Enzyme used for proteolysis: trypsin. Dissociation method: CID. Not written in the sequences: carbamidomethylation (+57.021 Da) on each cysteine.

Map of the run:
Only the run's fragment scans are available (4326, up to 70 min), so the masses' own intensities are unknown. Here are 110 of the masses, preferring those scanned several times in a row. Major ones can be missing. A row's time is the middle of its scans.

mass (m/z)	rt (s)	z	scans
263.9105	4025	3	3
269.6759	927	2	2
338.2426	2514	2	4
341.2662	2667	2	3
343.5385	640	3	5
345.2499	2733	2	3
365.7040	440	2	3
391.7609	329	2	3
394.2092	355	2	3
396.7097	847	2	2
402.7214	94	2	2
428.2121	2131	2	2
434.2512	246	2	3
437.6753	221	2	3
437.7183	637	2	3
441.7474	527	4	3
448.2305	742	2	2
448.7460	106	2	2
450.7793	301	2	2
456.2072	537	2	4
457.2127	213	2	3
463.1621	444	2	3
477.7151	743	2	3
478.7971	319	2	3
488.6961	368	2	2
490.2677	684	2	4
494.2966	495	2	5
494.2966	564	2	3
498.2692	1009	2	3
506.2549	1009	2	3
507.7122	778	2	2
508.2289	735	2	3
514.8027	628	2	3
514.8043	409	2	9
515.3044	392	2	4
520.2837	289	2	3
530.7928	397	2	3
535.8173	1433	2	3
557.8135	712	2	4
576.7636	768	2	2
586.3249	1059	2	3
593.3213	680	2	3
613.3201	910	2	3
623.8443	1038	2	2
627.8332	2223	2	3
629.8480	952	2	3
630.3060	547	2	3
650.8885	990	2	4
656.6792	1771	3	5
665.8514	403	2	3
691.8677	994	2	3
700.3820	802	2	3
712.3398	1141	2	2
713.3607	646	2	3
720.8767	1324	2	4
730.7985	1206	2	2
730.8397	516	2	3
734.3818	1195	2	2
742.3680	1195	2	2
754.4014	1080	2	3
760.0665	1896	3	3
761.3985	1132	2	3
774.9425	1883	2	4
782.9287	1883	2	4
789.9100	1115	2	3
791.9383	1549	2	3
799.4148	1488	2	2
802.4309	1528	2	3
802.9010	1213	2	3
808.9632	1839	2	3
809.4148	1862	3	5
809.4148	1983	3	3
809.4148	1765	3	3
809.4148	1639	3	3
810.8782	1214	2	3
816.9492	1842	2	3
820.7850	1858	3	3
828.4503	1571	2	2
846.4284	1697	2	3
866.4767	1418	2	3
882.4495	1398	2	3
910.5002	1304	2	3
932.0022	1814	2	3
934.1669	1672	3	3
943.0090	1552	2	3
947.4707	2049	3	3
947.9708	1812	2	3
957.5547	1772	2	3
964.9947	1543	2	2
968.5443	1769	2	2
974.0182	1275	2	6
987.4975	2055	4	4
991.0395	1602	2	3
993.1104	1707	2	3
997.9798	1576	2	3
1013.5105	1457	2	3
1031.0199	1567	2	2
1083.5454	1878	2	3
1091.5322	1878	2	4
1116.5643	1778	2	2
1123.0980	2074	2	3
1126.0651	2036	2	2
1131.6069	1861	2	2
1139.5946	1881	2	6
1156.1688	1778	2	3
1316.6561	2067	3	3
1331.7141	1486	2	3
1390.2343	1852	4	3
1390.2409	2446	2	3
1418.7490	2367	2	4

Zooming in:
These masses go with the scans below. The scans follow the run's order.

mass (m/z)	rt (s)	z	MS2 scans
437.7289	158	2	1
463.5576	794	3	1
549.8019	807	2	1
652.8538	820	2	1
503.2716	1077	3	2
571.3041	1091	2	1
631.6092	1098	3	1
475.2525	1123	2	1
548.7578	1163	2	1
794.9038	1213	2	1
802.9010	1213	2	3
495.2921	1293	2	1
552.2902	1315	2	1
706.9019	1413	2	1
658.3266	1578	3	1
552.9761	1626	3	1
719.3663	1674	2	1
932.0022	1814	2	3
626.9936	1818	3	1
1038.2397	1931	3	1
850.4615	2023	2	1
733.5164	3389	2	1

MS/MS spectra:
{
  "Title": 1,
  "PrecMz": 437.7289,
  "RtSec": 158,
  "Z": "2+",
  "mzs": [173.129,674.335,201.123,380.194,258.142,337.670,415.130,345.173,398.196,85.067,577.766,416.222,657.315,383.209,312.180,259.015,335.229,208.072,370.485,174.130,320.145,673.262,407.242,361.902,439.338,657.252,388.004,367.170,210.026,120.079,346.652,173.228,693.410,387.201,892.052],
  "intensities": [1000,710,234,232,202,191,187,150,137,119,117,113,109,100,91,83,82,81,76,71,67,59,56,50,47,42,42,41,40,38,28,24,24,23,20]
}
Ranking:
#1 TVGSFAHR (confident)
Peak identities: F immonium 120.079, a2 173.129, b2 201.123, b3 258.142, y2 312.180, y6^2 337.670, b4 345.173, y3 383.209, y7^2 387.201, y6-NH3 657.315, y6 674.335

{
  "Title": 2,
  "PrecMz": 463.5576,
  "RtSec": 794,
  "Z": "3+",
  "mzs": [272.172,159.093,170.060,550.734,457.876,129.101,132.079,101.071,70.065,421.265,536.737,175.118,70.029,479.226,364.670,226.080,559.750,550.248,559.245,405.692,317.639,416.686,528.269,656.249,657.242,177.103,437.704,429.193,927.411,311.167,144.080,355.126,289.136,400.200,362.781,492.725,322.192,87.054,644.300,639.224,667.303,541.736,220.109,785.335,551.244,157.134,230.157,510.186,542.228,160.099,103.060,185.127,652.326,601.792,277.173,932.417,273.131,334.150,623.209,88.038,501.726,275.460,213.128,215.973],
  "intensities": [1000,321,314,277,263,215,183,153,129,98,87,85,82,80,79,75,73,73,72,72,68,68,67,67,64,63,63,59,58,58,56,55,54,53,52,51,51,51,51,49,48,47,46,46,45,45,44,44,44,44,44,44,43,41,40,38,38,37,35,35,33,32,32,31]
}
Ranking:
#1 WFKPADEQDPR (confident)
Peak identities: P immonium 70.065, D immonium 88.038, Q immonium 101.071, W immonium 159.093, y1 175.118, y2 272.172, b2 334.150, b6-NH3^2 364.670, b7-NH3^2 429.193, b7^2 437.704, prec-NH3^3 457.876, b8-H2O^2 492.725, b8^2 501.726, y9^2 528.269, b9-H2O^2 550.248, b9-NH3^2 550.734, b9^2 559.245, b9^2+i 559.750, y10^2 601.792, y5 644.300, int. PADEQD 656.249, y8 927.411

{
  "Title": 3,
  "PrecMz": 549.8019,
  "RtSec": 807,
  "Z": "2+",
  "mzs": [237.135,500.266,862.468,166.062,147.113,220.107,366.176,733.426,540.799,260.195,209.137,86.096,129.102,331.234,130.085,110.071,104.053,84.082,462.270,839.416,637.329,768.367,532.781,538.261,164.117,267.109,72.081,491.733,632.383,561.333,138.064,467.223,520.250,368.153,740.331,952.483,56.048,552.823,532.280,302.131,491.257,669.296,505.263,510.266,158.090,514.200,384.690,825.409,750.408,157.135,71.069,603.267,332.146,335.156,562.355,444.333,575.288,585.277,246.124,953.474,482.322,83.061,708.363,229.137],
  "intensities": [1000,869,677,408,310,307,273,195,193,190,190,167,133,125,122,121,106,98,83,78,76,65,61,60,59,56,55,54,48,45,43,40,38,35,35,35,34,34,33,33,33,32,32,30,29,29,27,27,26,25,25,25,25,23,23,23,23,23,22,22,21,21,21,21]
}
Ranking:
#1 VHETAVMALK (confident)
Peak identities: V immonium 72.081, K-NH3 immonium 84.082, L/I immonium 86.096, M immonium 104.053, H immonium 110.071, y1-H2O 129.102, y1-NH3 130.085, y1 147.113, a2 209.137, b2 237.135, y2 260.195, int. HE 267.109, int. ETA 302.131, y3 331.234, b3 366.176, int. HET 368.153, b7^2 384.690, y4 462.270, b4 467.223, y9-H2O^2 491.257, y9^2 500.266, a5 510.266, b5-H2O 520.250, b5 538.261, prec-H2O^2 540.799, y5 561.333, y6 632.383, b6 637.329, y7 733.426, b7 768.367, b8 839.416, y8 862.468, b9 952.483

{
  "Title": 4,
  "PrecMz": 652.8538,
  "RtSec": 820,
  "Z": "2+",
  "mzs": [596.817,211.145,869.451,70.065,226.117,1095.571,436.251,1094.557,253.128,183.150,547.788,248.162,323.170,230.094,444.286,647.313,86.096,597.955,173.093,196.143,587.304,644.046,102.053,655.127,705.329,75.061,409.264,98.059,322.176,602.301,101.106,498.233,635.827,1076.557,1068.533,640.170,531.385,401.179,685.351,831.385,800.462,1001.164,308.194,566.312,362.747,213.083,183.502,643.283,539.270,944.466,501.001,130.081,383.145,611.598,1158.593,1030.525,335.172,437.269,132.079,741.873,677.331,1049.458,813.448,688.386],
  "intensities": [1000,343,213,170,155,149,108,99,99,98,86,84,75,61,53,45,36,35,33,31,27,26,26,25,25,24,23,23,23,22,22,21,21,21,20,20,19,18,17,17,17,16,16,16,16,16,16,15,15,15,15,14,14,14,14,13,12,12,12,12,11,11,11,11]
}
Ranking:
#1 IPPQPGPAAPMTK (fairly confident)
Peak identities: P immonium 70.065, L/I immonium 86.096, K immonium 101.106, a2 183.150, b2 211.145, int. GPA 226.117, y2 248.162, b3 308.194, int. PPQ 323.170, b4 436.251, y11-NH3^2 539.270, y11^2 547.788, y12-H2O^2 587.304, y9 869.451, y11-H2O 1076.557, y11 1094.557, b12 1158.593

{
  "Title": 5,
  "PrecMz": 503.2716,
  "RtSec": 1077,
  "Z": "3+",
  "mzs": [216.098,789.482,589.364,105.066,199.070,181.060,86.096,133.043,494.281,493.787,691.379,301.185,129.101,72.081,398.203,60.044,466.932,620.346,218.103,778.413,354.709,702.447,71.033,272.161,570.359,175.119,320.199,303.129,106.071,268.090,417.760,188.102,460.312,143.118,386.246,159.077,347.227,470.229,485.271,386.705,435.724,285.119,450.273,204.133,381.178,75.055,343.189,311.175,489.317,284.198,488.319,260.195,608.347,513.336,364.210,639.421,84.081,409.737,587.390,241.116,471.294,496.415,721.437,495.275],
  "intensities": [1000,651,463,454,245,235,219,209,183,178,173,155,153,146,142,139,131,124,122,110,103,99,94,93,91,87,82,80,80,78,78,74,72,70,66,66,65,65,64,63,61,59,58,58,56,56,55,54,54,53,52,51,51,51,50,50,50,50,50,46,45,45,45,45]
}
Ranking:
#1 KLASLGCSACLSLK (fairly confident)
Peak identities: S immonium 60.044, K-NH3 immonium 84.081, L/I immonium 86.096, y1-H2O 129.101, C(cam) immonium 133.043, y2 260.195, y3 347.227, b9-H2O^2 435.724, y4 460.312, b5 513.336, b6 570.359, y5 620.346, y6 691.379, y7 778.413
Probable second peptide in the scan: GLILHGLPGK (2+), giving y2 204.133, b3 284.198, y3 301.185, y5 471.294, y6 608.347, y7 721.437

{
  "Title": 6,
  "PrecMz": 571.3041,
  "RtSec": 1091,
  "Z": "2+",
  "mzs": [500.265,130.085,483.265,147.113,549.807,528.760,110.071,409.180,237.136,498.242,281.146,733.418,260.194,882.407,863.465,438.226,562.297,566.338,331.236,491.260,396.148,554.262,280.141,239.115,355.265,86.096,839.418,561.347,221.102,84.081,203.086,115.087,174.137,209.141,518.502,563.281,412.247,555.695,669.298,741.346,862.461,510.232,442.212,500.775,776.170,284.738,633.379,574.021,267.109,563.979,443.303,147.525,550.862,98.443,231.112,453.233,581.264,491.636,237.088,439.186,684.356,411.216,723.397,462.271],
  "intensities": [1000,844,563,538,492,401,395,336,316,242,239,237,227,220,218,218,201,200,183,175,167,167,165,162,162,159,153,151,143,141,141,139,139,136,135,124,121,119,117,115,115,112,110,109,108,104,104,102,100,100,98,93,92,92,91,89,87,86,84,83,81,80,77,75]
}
Compared with scan 3, this peptide measures about 43.00 Da heavier. Shared peaks include scan 3's y1, y2, y3, y4, y5, y7, y8 and y9^2. Shifted by that mass: scan 3's b2 to 280.141, b3 to 409.180, b4 to 510.232, b5 to 581.264, b8 to 882.407.
Ranking:
#1 [Carbamyl]-VHETAVMALK (fairly confident)
Peak identities: K-NH3 immonium 84.081, L/I immonium 86.096, H immonium 110.071, a1 115.087, y1-NH3 130.085, y1 147.113, int. VM 231.112, int. HE-CO 239.115, y2 260.194, int. HE 267.109, b2 280.141, y3 331.236, b3 409.180, y4 462.271, y9-H2O^2 491.260, b9^2 498.242, y9^2 500.265, b4 510.232, y5 561.347, prec-H2O^2 562.297, b5 581.264, y7 733.418, y8 862.461, b8 882.407

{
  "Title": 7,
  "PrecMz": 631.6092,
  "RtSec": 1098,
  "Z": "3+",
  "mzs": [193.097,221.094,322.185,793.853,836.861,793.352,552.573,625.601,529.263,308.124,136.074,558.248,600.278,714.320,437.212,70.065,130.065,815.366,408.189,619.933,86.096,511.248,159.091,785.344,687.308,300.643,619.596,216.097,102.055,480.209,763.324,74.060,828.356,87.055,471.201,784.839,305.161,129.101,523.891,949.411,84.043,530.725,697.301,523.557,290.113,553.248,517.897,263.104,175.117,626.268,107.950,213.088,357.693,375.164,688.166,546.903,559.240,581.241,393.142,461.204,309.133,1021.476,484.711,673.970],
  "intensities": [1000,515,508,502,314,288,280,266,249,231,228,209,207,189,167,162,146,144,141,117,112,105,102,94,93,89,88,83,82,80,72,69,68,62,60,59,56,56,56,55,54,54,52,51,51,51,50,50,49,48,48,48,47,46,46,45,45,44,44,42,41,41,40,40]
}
Ranking:
#1 GYSPDKDWETNYDFR (confident)
Peak identities: P immonium 70.065, T immonium 74.060, E-H2O immonium 84.043, N immonium 87.055, E immonium 102.055, Y immonium 136.074, W immonium 159.091, y1 175.117, a2 193.097, int. PD 213.088, int. TN 216.097, b2 221.094, int. DF 263.104, b3-H2O 290.113, y4^2 300.643, y2-NH3 305.161, b3 308.124, y2 322.185, int. NYD 393.142, y6^2 408.189, y3 437.212, b9-H2O^2 530.725, y13^3 558.248, b10-H2O^2 581.241, y4 600.278, prec-H2O^3 625.601, y10^2 687.308, y5-NH3 697.301, y5 714.320, b7 763.324, y12-NH3^2 784.839, y12-NH3^2+i 785.344, y12^2 793.352, y12^2+i 793.853, y6 815.366, y13-NH3^2 828.356, y13^2 836.861, b8 949.411

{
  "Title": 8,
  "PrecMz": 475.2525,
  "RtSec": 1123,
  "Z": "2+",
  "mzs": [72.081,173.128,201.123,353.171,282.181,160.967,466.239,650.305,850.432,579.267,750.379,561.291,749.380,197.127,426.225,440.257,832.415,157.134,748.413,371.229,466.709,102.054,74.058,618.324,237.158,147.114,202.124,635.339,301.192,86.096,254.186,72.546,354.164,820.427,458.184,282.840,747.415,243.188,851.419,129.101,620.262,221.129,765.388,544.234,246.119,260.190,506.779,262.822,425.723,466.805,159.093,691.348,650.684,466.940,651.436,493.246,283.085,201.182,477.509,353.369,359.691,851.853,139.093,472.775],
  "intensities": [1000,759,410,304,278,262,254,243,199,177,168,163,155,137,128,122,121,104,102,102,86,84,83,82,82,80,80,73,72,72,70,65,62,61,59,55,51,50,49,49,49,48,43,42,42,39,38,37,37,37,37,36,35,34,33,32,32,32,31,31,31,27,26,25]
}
Ranking:
#1 VTVASWMR (fairly confident)
Peak identities: V immonium 72.081, W immonium 159.093, a2 173.128, b2 201.123, b2+i 202.124, b3-H2O 282.181, b4 371.229, y7^2 425.723, b5-H2O 440.257, prec-H2O^2 466.239, y4 579.267, y5 650.305, y6 749.380, y7-H2O 832.415, y7 850.432

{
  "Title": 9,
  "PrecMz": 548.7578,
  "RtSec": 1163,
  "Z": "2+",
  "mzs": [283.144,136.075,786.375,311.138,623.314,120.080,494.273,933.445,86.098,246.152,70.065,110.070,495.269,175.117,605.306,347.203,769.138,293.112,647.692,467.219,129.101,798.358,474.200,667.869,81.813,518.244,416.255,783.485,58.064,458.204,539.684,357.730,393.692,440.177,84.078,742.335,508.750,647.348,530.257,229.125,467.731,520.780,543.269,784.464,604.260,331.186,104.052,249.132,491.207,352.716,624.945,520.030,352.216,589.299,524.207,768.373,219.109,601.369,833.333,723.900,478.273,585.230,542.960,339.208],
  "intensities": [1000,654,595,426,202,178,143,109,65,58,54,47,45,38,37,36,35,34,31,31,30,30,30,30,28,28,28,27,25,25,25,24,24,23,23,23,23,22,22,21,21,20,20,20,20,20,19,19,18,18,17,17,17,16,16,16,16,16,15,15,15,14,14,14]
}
Ranking:
#1 YFYEFTAR (confident)
Peak identities: F immonium 120.080, Y immonium 136.075, y1 175.117, y2-NH3 229.125, y2 246.152, a2 283.144, int. YE 293.112, b2 311.138, y3 347.203, y6^2 393.692, int. FYE 440.177, y7^2 467.219, b3 474.200, y4 494.273, b4-H2O 585.230, y5-H2O 605.306, y5 623.314, y6-H2O 768.373, y6 786.375, y7 933.445

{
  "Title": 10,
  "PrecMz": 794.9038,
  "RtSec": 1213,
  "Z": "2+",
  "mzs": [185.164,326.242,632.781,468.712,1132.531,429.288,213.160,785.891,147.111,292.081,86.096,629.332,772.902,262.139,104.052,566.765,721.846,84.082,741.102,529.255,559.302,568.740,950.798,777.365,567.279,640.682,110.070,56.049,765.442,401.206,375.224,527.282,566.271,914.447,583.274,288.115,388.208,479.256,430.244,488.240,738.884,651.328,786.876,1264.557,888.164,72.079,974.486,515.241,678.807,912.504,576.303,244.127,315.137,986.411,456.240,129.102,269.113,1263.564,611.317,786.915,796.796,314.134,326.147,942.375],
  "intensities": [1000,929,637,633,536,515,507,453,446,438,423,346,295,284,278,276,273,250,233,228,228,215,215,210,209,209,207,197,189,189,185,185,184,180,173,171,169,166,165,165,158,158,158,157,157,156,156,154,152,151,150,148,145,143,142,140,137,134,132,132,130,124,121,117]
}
Ranking:
#1 IVLMPVHTDADIDK plus a sodium ion in place of a proton (+21.982 Da), site not determined (fairly confident)
Peak identities: V immonium 72.079, K-NH3 immonium 84.082, L/I immonium 86.096, M immonium 104.052, H immonium 110.070, y1-H2O 129.102, y1 147.111, a2 185.164, b2 213.160, y2-H2O 244.127, y2 262.139, b3 326.242, y3 375.224, y8^2 468.712, y10^2 566.765, y5 583.274, b13^2 721.846, prec-H2O^2 785.891, y10 1132.531, y11 1263.564, y11+i 1264.557

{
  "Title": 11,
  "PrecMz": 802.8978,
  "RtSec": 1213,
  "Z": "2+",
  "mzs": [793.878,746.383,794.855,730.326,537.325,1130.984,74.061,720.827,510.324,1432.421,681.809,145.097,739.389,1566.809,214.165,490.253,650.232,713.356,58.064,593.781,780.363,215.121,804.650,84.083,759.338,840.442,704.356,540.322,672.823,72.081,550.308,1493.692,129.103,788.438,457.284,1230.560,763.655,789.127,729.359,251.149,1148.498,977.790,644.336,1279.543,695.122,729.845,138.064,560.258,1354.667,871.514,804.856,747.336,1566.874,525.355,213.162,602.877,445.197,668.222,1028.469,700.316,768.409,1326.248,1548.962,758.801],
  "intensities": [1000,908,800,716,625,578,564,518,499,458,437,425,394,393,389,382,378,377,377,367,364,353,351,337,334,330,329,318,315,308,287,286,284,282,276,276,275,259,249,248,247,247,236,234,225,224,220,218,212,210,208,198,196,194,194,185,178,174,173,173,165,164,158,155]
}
Ranking: no peptide assigned

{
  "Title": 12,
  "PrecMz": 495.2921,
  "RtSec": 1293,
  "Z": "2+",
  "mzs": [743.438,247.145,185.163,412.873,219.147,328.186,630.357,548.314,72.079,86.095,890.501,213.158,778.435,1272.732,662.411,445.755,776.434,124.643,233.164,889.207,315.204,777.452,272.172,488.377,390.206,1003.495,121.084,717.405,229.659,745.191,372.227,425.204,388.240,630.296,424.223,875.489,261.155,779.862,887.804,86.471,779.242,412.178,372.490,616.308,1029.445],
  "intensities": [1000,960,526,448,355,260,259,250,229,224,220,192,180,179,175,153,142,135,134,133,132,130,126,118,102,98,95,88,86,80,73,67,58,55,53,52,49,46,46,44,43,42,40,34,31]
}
Ranking:
#1 LVDLYLPR as its M+1 isotope (fairly confident)
Peak identities: V immonium 72.079, L/I immonium 86.095, a2 185.163, b2 213.158, y2 272.172, b3 328.186, y4 548.314, b6 717.405, y6 776.434, y7 875.489

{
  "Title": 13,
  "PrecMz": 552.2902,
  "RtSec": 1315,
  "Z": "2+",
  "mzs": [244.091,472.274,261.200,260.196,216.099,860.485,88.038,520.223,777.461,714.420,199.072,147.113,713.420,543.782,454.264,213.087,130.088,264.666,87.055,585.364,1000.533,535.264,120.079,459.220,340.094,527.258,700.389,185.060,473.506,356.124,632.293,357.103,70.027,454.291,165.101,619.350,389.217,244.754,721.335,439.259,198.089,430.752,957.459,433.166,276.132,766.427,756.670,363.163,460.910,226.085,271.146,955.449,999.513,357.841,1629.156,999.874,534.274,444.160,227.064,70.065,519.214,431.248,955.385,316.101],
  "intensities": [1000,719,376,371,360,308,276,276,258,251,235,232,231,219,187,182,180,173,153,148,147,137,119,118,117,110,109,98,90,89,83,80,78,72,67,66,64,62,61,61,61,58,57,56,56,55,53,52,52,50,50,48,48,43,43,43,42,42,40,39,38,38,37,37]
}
Ranking:
#1 NEFQIPDLK (confident)
Peak identities: P immonium 70.065, a1 87.055, D immonium 88.038, F immonium 120.079, y1-NH3 130.088, y1 147.113, int. PD 213.087, a2 216.099, b2-H2O 226.085, b2-NH3 227.064, b2 244.091, y2 260.196, int. FQ 276.132, a3 363.163, int. FQI 389.217, y7^2 430.752, y4-H2O 454.264, y4 472.274, b4 519.214, prec-NH3^2 543.782, y5 585.364, b5 632.293, y6 713.420, y7 860.485, b8 957.459

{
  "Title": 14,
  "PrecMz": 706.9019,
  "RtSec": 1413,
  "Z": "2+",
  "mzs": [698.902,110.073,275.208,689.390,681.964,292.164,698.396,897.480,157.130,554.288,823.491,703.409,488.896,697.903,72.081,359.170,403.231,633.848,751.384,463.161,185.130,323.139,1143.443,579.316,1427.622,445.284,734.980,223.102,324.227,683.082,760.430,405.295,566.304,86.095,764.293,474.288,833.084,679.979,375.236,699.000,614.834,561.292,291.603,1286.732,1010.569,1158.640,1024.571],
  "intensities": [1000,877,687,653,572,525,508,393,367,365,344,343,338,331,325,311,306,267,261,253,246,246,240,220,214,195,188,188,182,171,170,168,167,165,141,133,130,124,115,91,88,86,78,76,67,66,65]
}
Ranking:
#1 LAAFLHGISNNKK (confident)
Peak identities: L/I immonium 86.095, H immonium 110.073, b2 185.130, y2 275.208, a4 375.236, b4 403.231, b11-NH3^2 561.292, y10^2 579.316, y11^2 614.834, b12^2 633.848, prec-H2O^2 697.903, prec-NH3^2 698.396, y6 703.409, y7 760.430, b8 823.491, y8 897.480, y9 1010.569, b10 1024.571

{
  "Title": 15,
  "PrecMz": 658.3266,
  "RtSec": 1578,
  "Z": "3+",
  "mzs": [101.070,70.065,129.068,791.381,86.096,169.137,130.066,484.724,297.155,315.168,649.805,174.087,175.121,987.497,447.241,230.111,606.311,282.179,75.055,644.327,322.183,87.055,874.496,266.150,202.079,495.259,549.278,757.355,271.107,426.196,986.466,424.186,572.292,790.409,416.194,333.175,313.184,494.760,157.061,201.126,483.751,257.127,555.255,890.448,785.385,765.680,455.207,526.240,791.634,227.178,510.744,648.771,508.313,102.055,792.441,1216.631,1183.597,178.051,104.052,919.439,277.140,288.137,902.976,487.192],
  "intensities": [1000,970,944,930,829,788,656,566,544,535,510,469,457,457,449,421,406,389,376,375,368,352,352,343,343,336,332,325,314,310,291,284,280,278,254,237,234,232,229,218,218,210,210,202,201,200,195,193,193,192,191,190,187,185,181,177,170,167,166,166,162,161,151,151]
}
Ranking:
#1 NSIAGQWTQPVWMGELR (fairly confident)
Peak identities: P immonium 70.065, L/I immonium 86.096, a1 87.055, Q immonium 101.070, E immonium 102.055, M immonium 104.052, a2 174.087, y1 175.121, b2 202.079, b3-H2O 297.155, b3 315.168, b5-NH3 426.196, y9-H2O^2 549.278, b7 757.355, y13-H2O^2 785.385, y6 791.381, y7 890.448, b9 986.466, y8 987.497, y10 1216.631

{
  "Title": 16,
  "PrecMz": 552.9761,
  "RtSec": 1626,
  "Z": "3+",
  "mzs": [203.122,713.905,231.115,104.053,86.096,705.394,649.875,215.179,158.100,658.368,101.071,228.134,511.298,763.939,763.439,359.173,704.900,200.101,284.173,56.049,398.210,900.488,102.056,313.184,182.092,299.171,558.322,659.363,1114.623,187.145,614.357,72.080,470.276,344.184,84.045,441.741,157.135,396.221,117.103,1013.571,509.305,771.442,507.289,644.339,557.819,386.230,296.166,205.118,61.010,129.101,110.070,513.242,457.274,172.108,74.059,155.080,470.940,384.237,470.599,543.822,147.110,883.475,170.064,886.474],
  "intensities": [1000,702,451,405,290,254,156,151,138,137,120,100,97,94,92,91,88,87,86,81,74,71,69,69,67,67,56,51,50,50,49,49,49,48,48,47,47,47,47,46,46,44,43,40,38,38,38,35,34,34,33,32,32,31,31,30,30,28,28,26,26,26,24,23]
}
Ranking:
#1 MVQAITLEIFLNHK (confident)
Peak identities: V immonium 72.080, y1^2 74.059, E-H2O immonium 84.045, L/I immonium 86.096, Q immonium 101.071, E immonium 102.056, M immonium 104.053, H immonium 110.070, y1-H2O 129.101, y1 147.110, int. QA-CO 172.108, int. QA 200.101, a2 203.122, int. VQ 228.134, b2 231.115, y2 284.173, int. VQA 299.171, int. QAI 313.184, b3 359.173, y6^2 386.230, y3 398.210, y7-H2O^2 441.741, y8^2 507.289, y4 511.298, y9^2 557.819, y10^2 614.357, b6 644.339, y11^2 649.875, y5 658.368, y12-H2O^2 704.900, y12-NH3^2 705.394, y12^2 713.905, y13^2 763.439, y13^2+i 763.939, y6 771.442, y7-NH3 883.475, b8 886.474, y7 900.488, y8 1013.571, y9 1114.623

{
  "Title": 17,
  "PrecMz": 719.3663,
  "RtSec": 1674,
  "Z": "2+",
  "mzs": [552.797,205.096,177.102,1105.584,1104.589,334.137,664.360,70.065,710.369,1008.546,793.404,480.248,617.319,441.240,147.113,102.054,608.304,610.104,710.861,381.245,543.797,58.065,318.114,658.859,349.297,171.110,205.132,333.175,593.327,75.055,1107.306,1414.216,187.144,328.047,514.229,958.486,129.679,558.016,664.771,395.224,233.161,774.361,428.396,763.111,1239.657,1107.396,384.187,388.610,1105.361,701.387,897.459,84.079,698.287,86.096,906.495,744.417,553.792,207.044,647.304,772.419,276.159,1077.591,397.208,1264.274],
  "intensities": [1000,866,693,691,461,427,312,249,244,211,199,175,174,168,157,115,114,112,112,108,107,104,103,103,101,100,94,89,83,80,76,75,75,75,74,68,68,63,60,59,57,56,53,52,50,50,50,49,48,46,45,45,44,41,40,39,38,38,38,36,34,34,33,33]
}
Ranking:
#1 GFEPTLEALFGEK (confident)
Peak identities: P immonium 70.065, K-NH3 immonium 84.079, L/I immonium 86.096, E immonium 102.054, y1 147.113, a2 177.102, b2 205.096, y2 276.159, y3 333.175, b3 334.137, y7^2 397.208, y4 480.248, b5-H2O 514.229, y10-H2O^2 543.797, y10^2 552.797, y5 593.327, y11-H2O^2 608.304, y11^2 617.319, y6 664.360, prec-H2O^2 710.369, prec-NH3^2 710.861, b7 774.361, y7 793.404, y8 906.495, b9 958.486, y10 1104.589

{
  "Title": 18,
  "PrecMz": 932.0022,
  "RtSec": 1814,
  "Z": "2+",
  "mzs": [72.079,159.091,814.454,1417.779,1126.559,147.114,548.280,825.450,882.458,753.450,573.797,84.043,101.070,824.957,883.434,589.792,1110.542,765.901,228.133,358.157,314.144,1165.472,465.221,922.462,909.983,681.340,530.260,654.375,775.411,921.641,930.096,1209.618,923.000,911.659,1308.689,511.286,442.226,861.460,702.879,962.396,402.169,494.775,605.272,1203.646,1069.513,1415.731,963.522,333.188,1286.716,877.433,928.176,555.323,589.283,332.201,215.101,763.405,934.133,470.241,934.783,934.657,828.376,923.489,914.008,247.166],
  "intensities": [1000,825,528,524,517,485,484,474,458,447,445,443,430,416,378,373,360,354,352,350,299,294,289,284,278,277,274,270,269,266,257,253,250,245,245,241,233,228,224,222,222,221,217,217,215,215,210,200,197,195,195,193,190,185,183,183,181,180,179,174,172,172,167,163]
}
Ranking:
#1 VDVQLVVVQLAETNWK and a sodium ion in place of a proton (+21.982 Da), position not fixed by the fragments (fairly confident)
Peak identities: V immonium 72.079, Q-NH3 immonium 84.043, Q immonium 101.070, y1 147.114, W immonium 159.091, b2 215.101, y2 333.188, b4 442.226, y4 548.280, b5 555.323, b6 654.375, y12-NH3^2 702.879, b7 753.450, y13^2 775.411, y14^2 824.957, y15^2 882.458, y7 883.434, prec-H2O^2 923.000, prec-NH3^2 923.489, y9 1110.542, y10 1209.618, y11 1308.689

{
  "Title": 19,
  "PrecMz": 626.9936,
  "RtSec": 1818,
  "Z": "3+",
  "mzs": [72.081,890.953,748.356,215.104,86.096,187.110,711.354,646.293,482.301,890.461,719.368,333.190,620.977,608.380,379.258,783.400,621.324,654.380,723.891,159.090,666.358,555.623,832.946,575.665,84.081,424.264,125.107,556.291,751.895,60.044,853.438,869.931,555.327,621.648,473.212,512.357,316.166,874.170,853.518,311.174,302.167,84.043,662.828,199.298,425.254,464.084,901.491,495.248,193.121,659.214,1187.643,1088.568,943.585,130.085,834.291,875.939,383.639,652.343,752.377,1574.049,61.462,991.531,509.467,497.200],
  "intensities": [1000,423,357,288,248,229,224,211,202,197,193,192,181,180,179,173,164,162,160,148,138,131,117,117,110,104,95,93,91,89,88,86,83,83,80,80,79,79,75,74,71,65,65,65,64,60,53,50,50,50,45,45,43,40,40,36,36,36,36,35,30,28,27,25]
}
Ranking: unidentified

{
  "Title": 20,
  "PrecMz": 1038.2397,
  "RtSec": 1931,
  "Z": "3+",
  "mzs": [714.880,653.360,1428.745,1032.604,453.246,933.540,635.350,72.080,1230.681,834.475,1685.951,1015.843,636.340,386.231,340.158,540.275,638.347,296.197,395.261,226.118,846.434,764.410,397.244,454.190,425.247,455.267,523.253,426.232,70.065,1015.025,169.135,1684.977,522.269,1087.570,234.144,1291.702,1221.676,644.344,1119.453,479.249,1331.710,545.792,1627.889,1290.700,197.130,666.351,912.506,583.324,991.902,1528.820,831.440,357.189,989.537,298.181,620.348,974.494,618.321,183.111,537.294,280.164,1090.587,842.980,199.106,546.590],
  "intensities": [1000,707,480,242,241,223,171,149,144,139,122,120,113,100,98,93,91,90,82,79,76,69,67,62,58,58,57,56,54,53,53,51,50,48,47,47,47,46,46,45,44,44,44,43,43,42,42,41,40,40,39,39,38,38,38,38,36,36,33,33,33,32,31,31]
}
Ranking:
#1 NIRPAGPGDLGGLKPYDRLLQVNHVRTR (doubtful)
#2 ELIQTSALNFLTPLRNFIEGDYKTISK as its M+1 isotope (doubtful)
Different peptides fit this precursor.
Peak identities, assuming the first: P immonium 70.065, V immonium 72.080, b10-NH3 974.494, b12-H2O 1087.570, b24^2 1291.702

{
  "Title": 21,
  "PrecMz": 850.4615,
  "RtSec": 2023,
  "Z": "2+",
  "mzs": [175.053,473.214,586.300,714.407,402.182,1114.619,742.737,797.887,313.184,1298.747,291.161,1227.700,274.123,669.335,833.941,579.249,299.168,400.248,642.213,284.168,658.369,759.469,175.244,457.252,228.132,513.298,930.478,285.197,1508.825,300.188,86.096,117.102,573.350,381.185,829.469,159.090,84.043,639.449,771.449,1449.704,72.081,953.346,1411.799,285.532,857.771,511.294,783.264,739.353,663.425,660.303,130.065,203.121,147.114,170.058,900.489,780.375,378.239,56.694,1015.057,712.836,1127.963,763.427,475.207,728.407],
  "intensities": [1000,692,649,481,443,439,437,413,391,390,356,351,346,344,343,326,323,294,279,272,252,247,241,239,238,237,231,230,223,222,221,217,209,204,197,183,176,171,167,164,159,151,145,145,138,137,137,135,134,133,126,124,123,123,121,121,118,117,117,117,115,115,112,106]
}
Against scan 16, this peptide measures about 43.00 Da heavier. Recurring here: that scan's y1, y2, y4, y5, y6, y7, y9 and y13^2. Shifted by that mass: scan 16's b2 to 274.123, b3 to 402.182.
Ranking:
#1 [Carbamyl]-MVQAITLEIFLNHK (fairly confident)
Peak identities: V immonium 72.081, E-H2O immonium 84.043, L/I immonium 86.096, y1 147.114, b1 175.053, int. VQ 228.132, b2 274.123, y2 284.168, int. VQA 299.168, int. QAI 313.184, y3-NH3 381.185, b3 402.182, b4 473.214, y4 511.294, b5 586.300, y5 658.369, b6-H2O 669.335, y13^2 763.427, y6 771.449, y7 900.489, y9 1114.619, y10 1227.700, y11 1298.747, y13-NH3 1508.825

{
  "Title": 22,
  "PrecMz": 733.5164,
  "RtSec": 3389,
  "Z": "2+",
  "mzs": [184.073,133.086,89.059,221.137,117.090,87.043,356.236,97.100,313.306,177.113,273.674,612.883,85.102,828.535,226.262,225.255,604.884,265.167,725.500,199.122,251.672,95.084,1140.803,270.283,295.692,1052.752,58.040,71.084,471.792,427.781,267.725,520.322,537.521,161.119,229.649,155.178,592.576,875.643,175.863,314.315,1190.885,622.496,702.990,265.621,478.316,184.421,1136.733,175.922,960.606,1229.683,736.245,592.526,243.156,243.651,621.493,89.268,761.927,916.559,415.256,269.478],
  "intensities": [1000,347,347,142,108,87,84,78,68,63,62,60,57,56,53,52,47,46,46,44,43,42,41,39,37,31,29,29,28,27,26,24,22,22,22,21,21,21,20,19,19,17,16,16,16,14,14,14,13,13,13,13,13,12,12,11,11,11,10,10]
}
Ranking: no reliable match

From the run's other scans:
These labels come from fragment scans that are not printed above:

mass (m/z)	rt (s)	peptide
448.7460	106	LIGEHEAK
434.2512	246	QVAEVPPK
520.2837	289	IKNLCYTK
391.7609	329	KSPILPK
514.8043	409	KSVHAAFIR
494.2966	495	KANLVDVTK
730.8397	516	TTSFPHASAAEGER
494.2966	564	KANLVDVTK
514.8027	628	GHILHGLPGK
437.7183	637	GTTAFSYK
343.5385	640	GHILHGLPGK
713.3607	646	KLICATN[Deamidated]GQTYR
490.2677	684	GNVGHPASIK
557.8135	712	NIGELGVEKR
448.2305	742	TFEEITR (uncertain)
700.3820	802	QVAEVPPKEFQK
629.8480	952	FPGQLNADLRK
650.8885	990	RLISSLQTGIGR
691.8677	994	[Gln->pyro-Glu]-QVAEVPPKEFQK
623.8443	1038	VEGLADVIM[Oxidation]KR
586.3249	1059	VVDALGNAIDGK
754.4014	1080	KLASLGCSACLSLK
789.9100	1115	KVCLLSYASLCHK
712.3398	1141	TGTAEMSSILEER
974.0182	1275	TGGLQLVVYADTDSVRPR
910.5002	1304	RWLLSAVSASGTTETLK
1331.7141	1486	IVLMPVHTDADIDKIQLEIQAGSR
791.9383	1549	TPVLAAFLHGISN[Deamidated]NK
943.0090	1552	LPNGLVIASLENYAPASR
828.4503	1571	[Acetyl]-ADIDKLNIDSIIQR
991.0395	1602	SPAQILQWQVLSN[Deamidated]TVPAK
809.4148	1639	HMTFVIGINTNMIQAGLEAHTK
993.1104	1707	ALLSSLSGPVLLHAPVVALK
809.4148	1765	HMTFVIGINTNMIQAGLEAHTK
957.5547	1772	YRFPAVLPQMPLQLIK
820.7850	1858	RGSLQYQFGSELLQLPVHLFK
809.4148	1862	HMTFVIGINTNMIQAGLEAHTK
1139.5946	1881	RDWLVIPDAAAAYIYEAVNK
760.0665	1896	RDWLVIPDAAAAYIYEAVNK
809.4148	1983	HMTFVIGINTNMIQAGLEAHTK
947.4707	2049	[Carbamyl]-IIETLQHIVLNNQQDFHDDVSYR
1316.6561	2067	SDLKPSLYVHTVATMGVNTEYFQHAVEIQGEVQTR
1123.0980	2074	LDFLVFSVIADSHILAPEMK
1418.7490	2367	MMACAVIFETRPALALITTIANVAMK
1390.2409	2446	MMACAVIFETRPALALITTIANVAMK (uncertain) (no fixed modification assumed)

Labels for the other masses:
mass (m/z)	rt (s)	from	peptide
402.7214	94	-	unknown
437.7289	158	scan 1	TVGSFAHR
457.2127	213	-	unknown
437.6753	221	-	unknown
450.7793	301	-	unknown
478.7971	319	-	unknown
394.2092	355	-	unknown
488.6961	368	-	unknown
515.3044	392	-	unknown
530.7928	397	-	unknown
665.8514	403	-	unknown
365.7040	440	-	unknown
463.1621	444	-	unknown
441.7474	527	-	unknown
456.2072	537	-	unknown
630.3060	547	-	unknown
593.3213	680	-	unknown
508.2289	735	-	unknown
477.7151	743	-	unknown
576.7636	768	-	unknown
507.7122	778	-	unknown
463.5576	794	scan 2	WFKPADEQDPR
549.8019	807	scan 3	VHETAVMALK
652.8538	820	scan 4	IPPQPGPAAPMTK
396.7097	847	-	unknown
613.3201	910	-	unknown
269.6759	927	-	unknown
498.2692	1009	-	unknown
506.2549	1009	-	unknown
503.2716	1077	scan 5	KLASLGCSACLSLK
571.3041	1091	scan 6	[Carbamyl]-VHETAVMALK
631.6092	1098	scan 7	GYSPDKDWETNYDFR
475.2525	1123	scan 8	VTVASWMR
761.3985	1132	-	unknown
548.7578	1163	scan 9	YFYEFTAR
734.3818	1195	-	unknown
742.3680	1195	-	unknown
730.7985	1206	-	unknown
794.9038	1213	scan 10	IVLMPVHTDADIDK and a sodium ion in place of a proton (+21.982 Da), position not fixed by the fragments
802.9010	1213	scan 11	unknown
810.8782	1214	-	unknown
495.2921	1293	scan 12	LVDLYLPR as its M+1 isotope
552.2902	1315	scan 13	NEFQIPDLK
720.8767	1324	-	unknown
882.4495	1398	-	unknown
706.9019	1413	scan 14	LAAFLHGISNNKK
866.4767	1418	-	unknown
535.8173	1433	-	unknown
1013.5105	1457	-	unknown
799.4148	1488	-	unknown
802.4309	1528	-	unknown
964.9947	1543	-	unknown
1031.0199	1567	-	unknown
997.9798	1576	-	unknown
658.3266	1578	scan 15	NSIAGQWTQPVWMGELR
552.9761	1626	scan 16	MVQAITLEIFLNHK
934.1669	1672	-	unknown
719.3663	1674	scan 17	GFEPTLEALFGEK
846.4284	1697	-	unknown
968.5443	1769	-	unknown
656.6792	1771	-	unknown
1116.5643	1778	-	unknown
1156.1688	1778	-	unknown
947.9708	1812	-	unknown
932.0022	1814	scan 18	VDVQLVVVQLAETNWK + a sodium ion in place of a proton (+21.982 Da) (site open)
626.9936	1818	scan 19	unknown
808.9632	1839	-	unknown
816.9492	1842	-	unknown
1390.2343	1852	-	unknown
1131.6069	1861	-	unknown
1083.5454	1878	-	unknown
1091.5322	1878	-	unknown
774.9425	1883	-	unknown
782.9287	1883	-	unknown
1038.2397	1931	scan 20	NIRPAGPGDLGGLKPYDRLLQVNHVRTR (only a guess)
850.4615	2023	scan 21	[Carbamyl]-MVQAITLEIFLNHK
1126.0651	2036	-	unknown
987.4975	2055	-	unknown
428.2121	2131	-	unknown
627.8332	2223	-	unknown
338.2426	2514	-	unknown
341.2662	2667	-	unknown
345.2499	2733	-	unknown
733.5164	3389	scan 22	unknown
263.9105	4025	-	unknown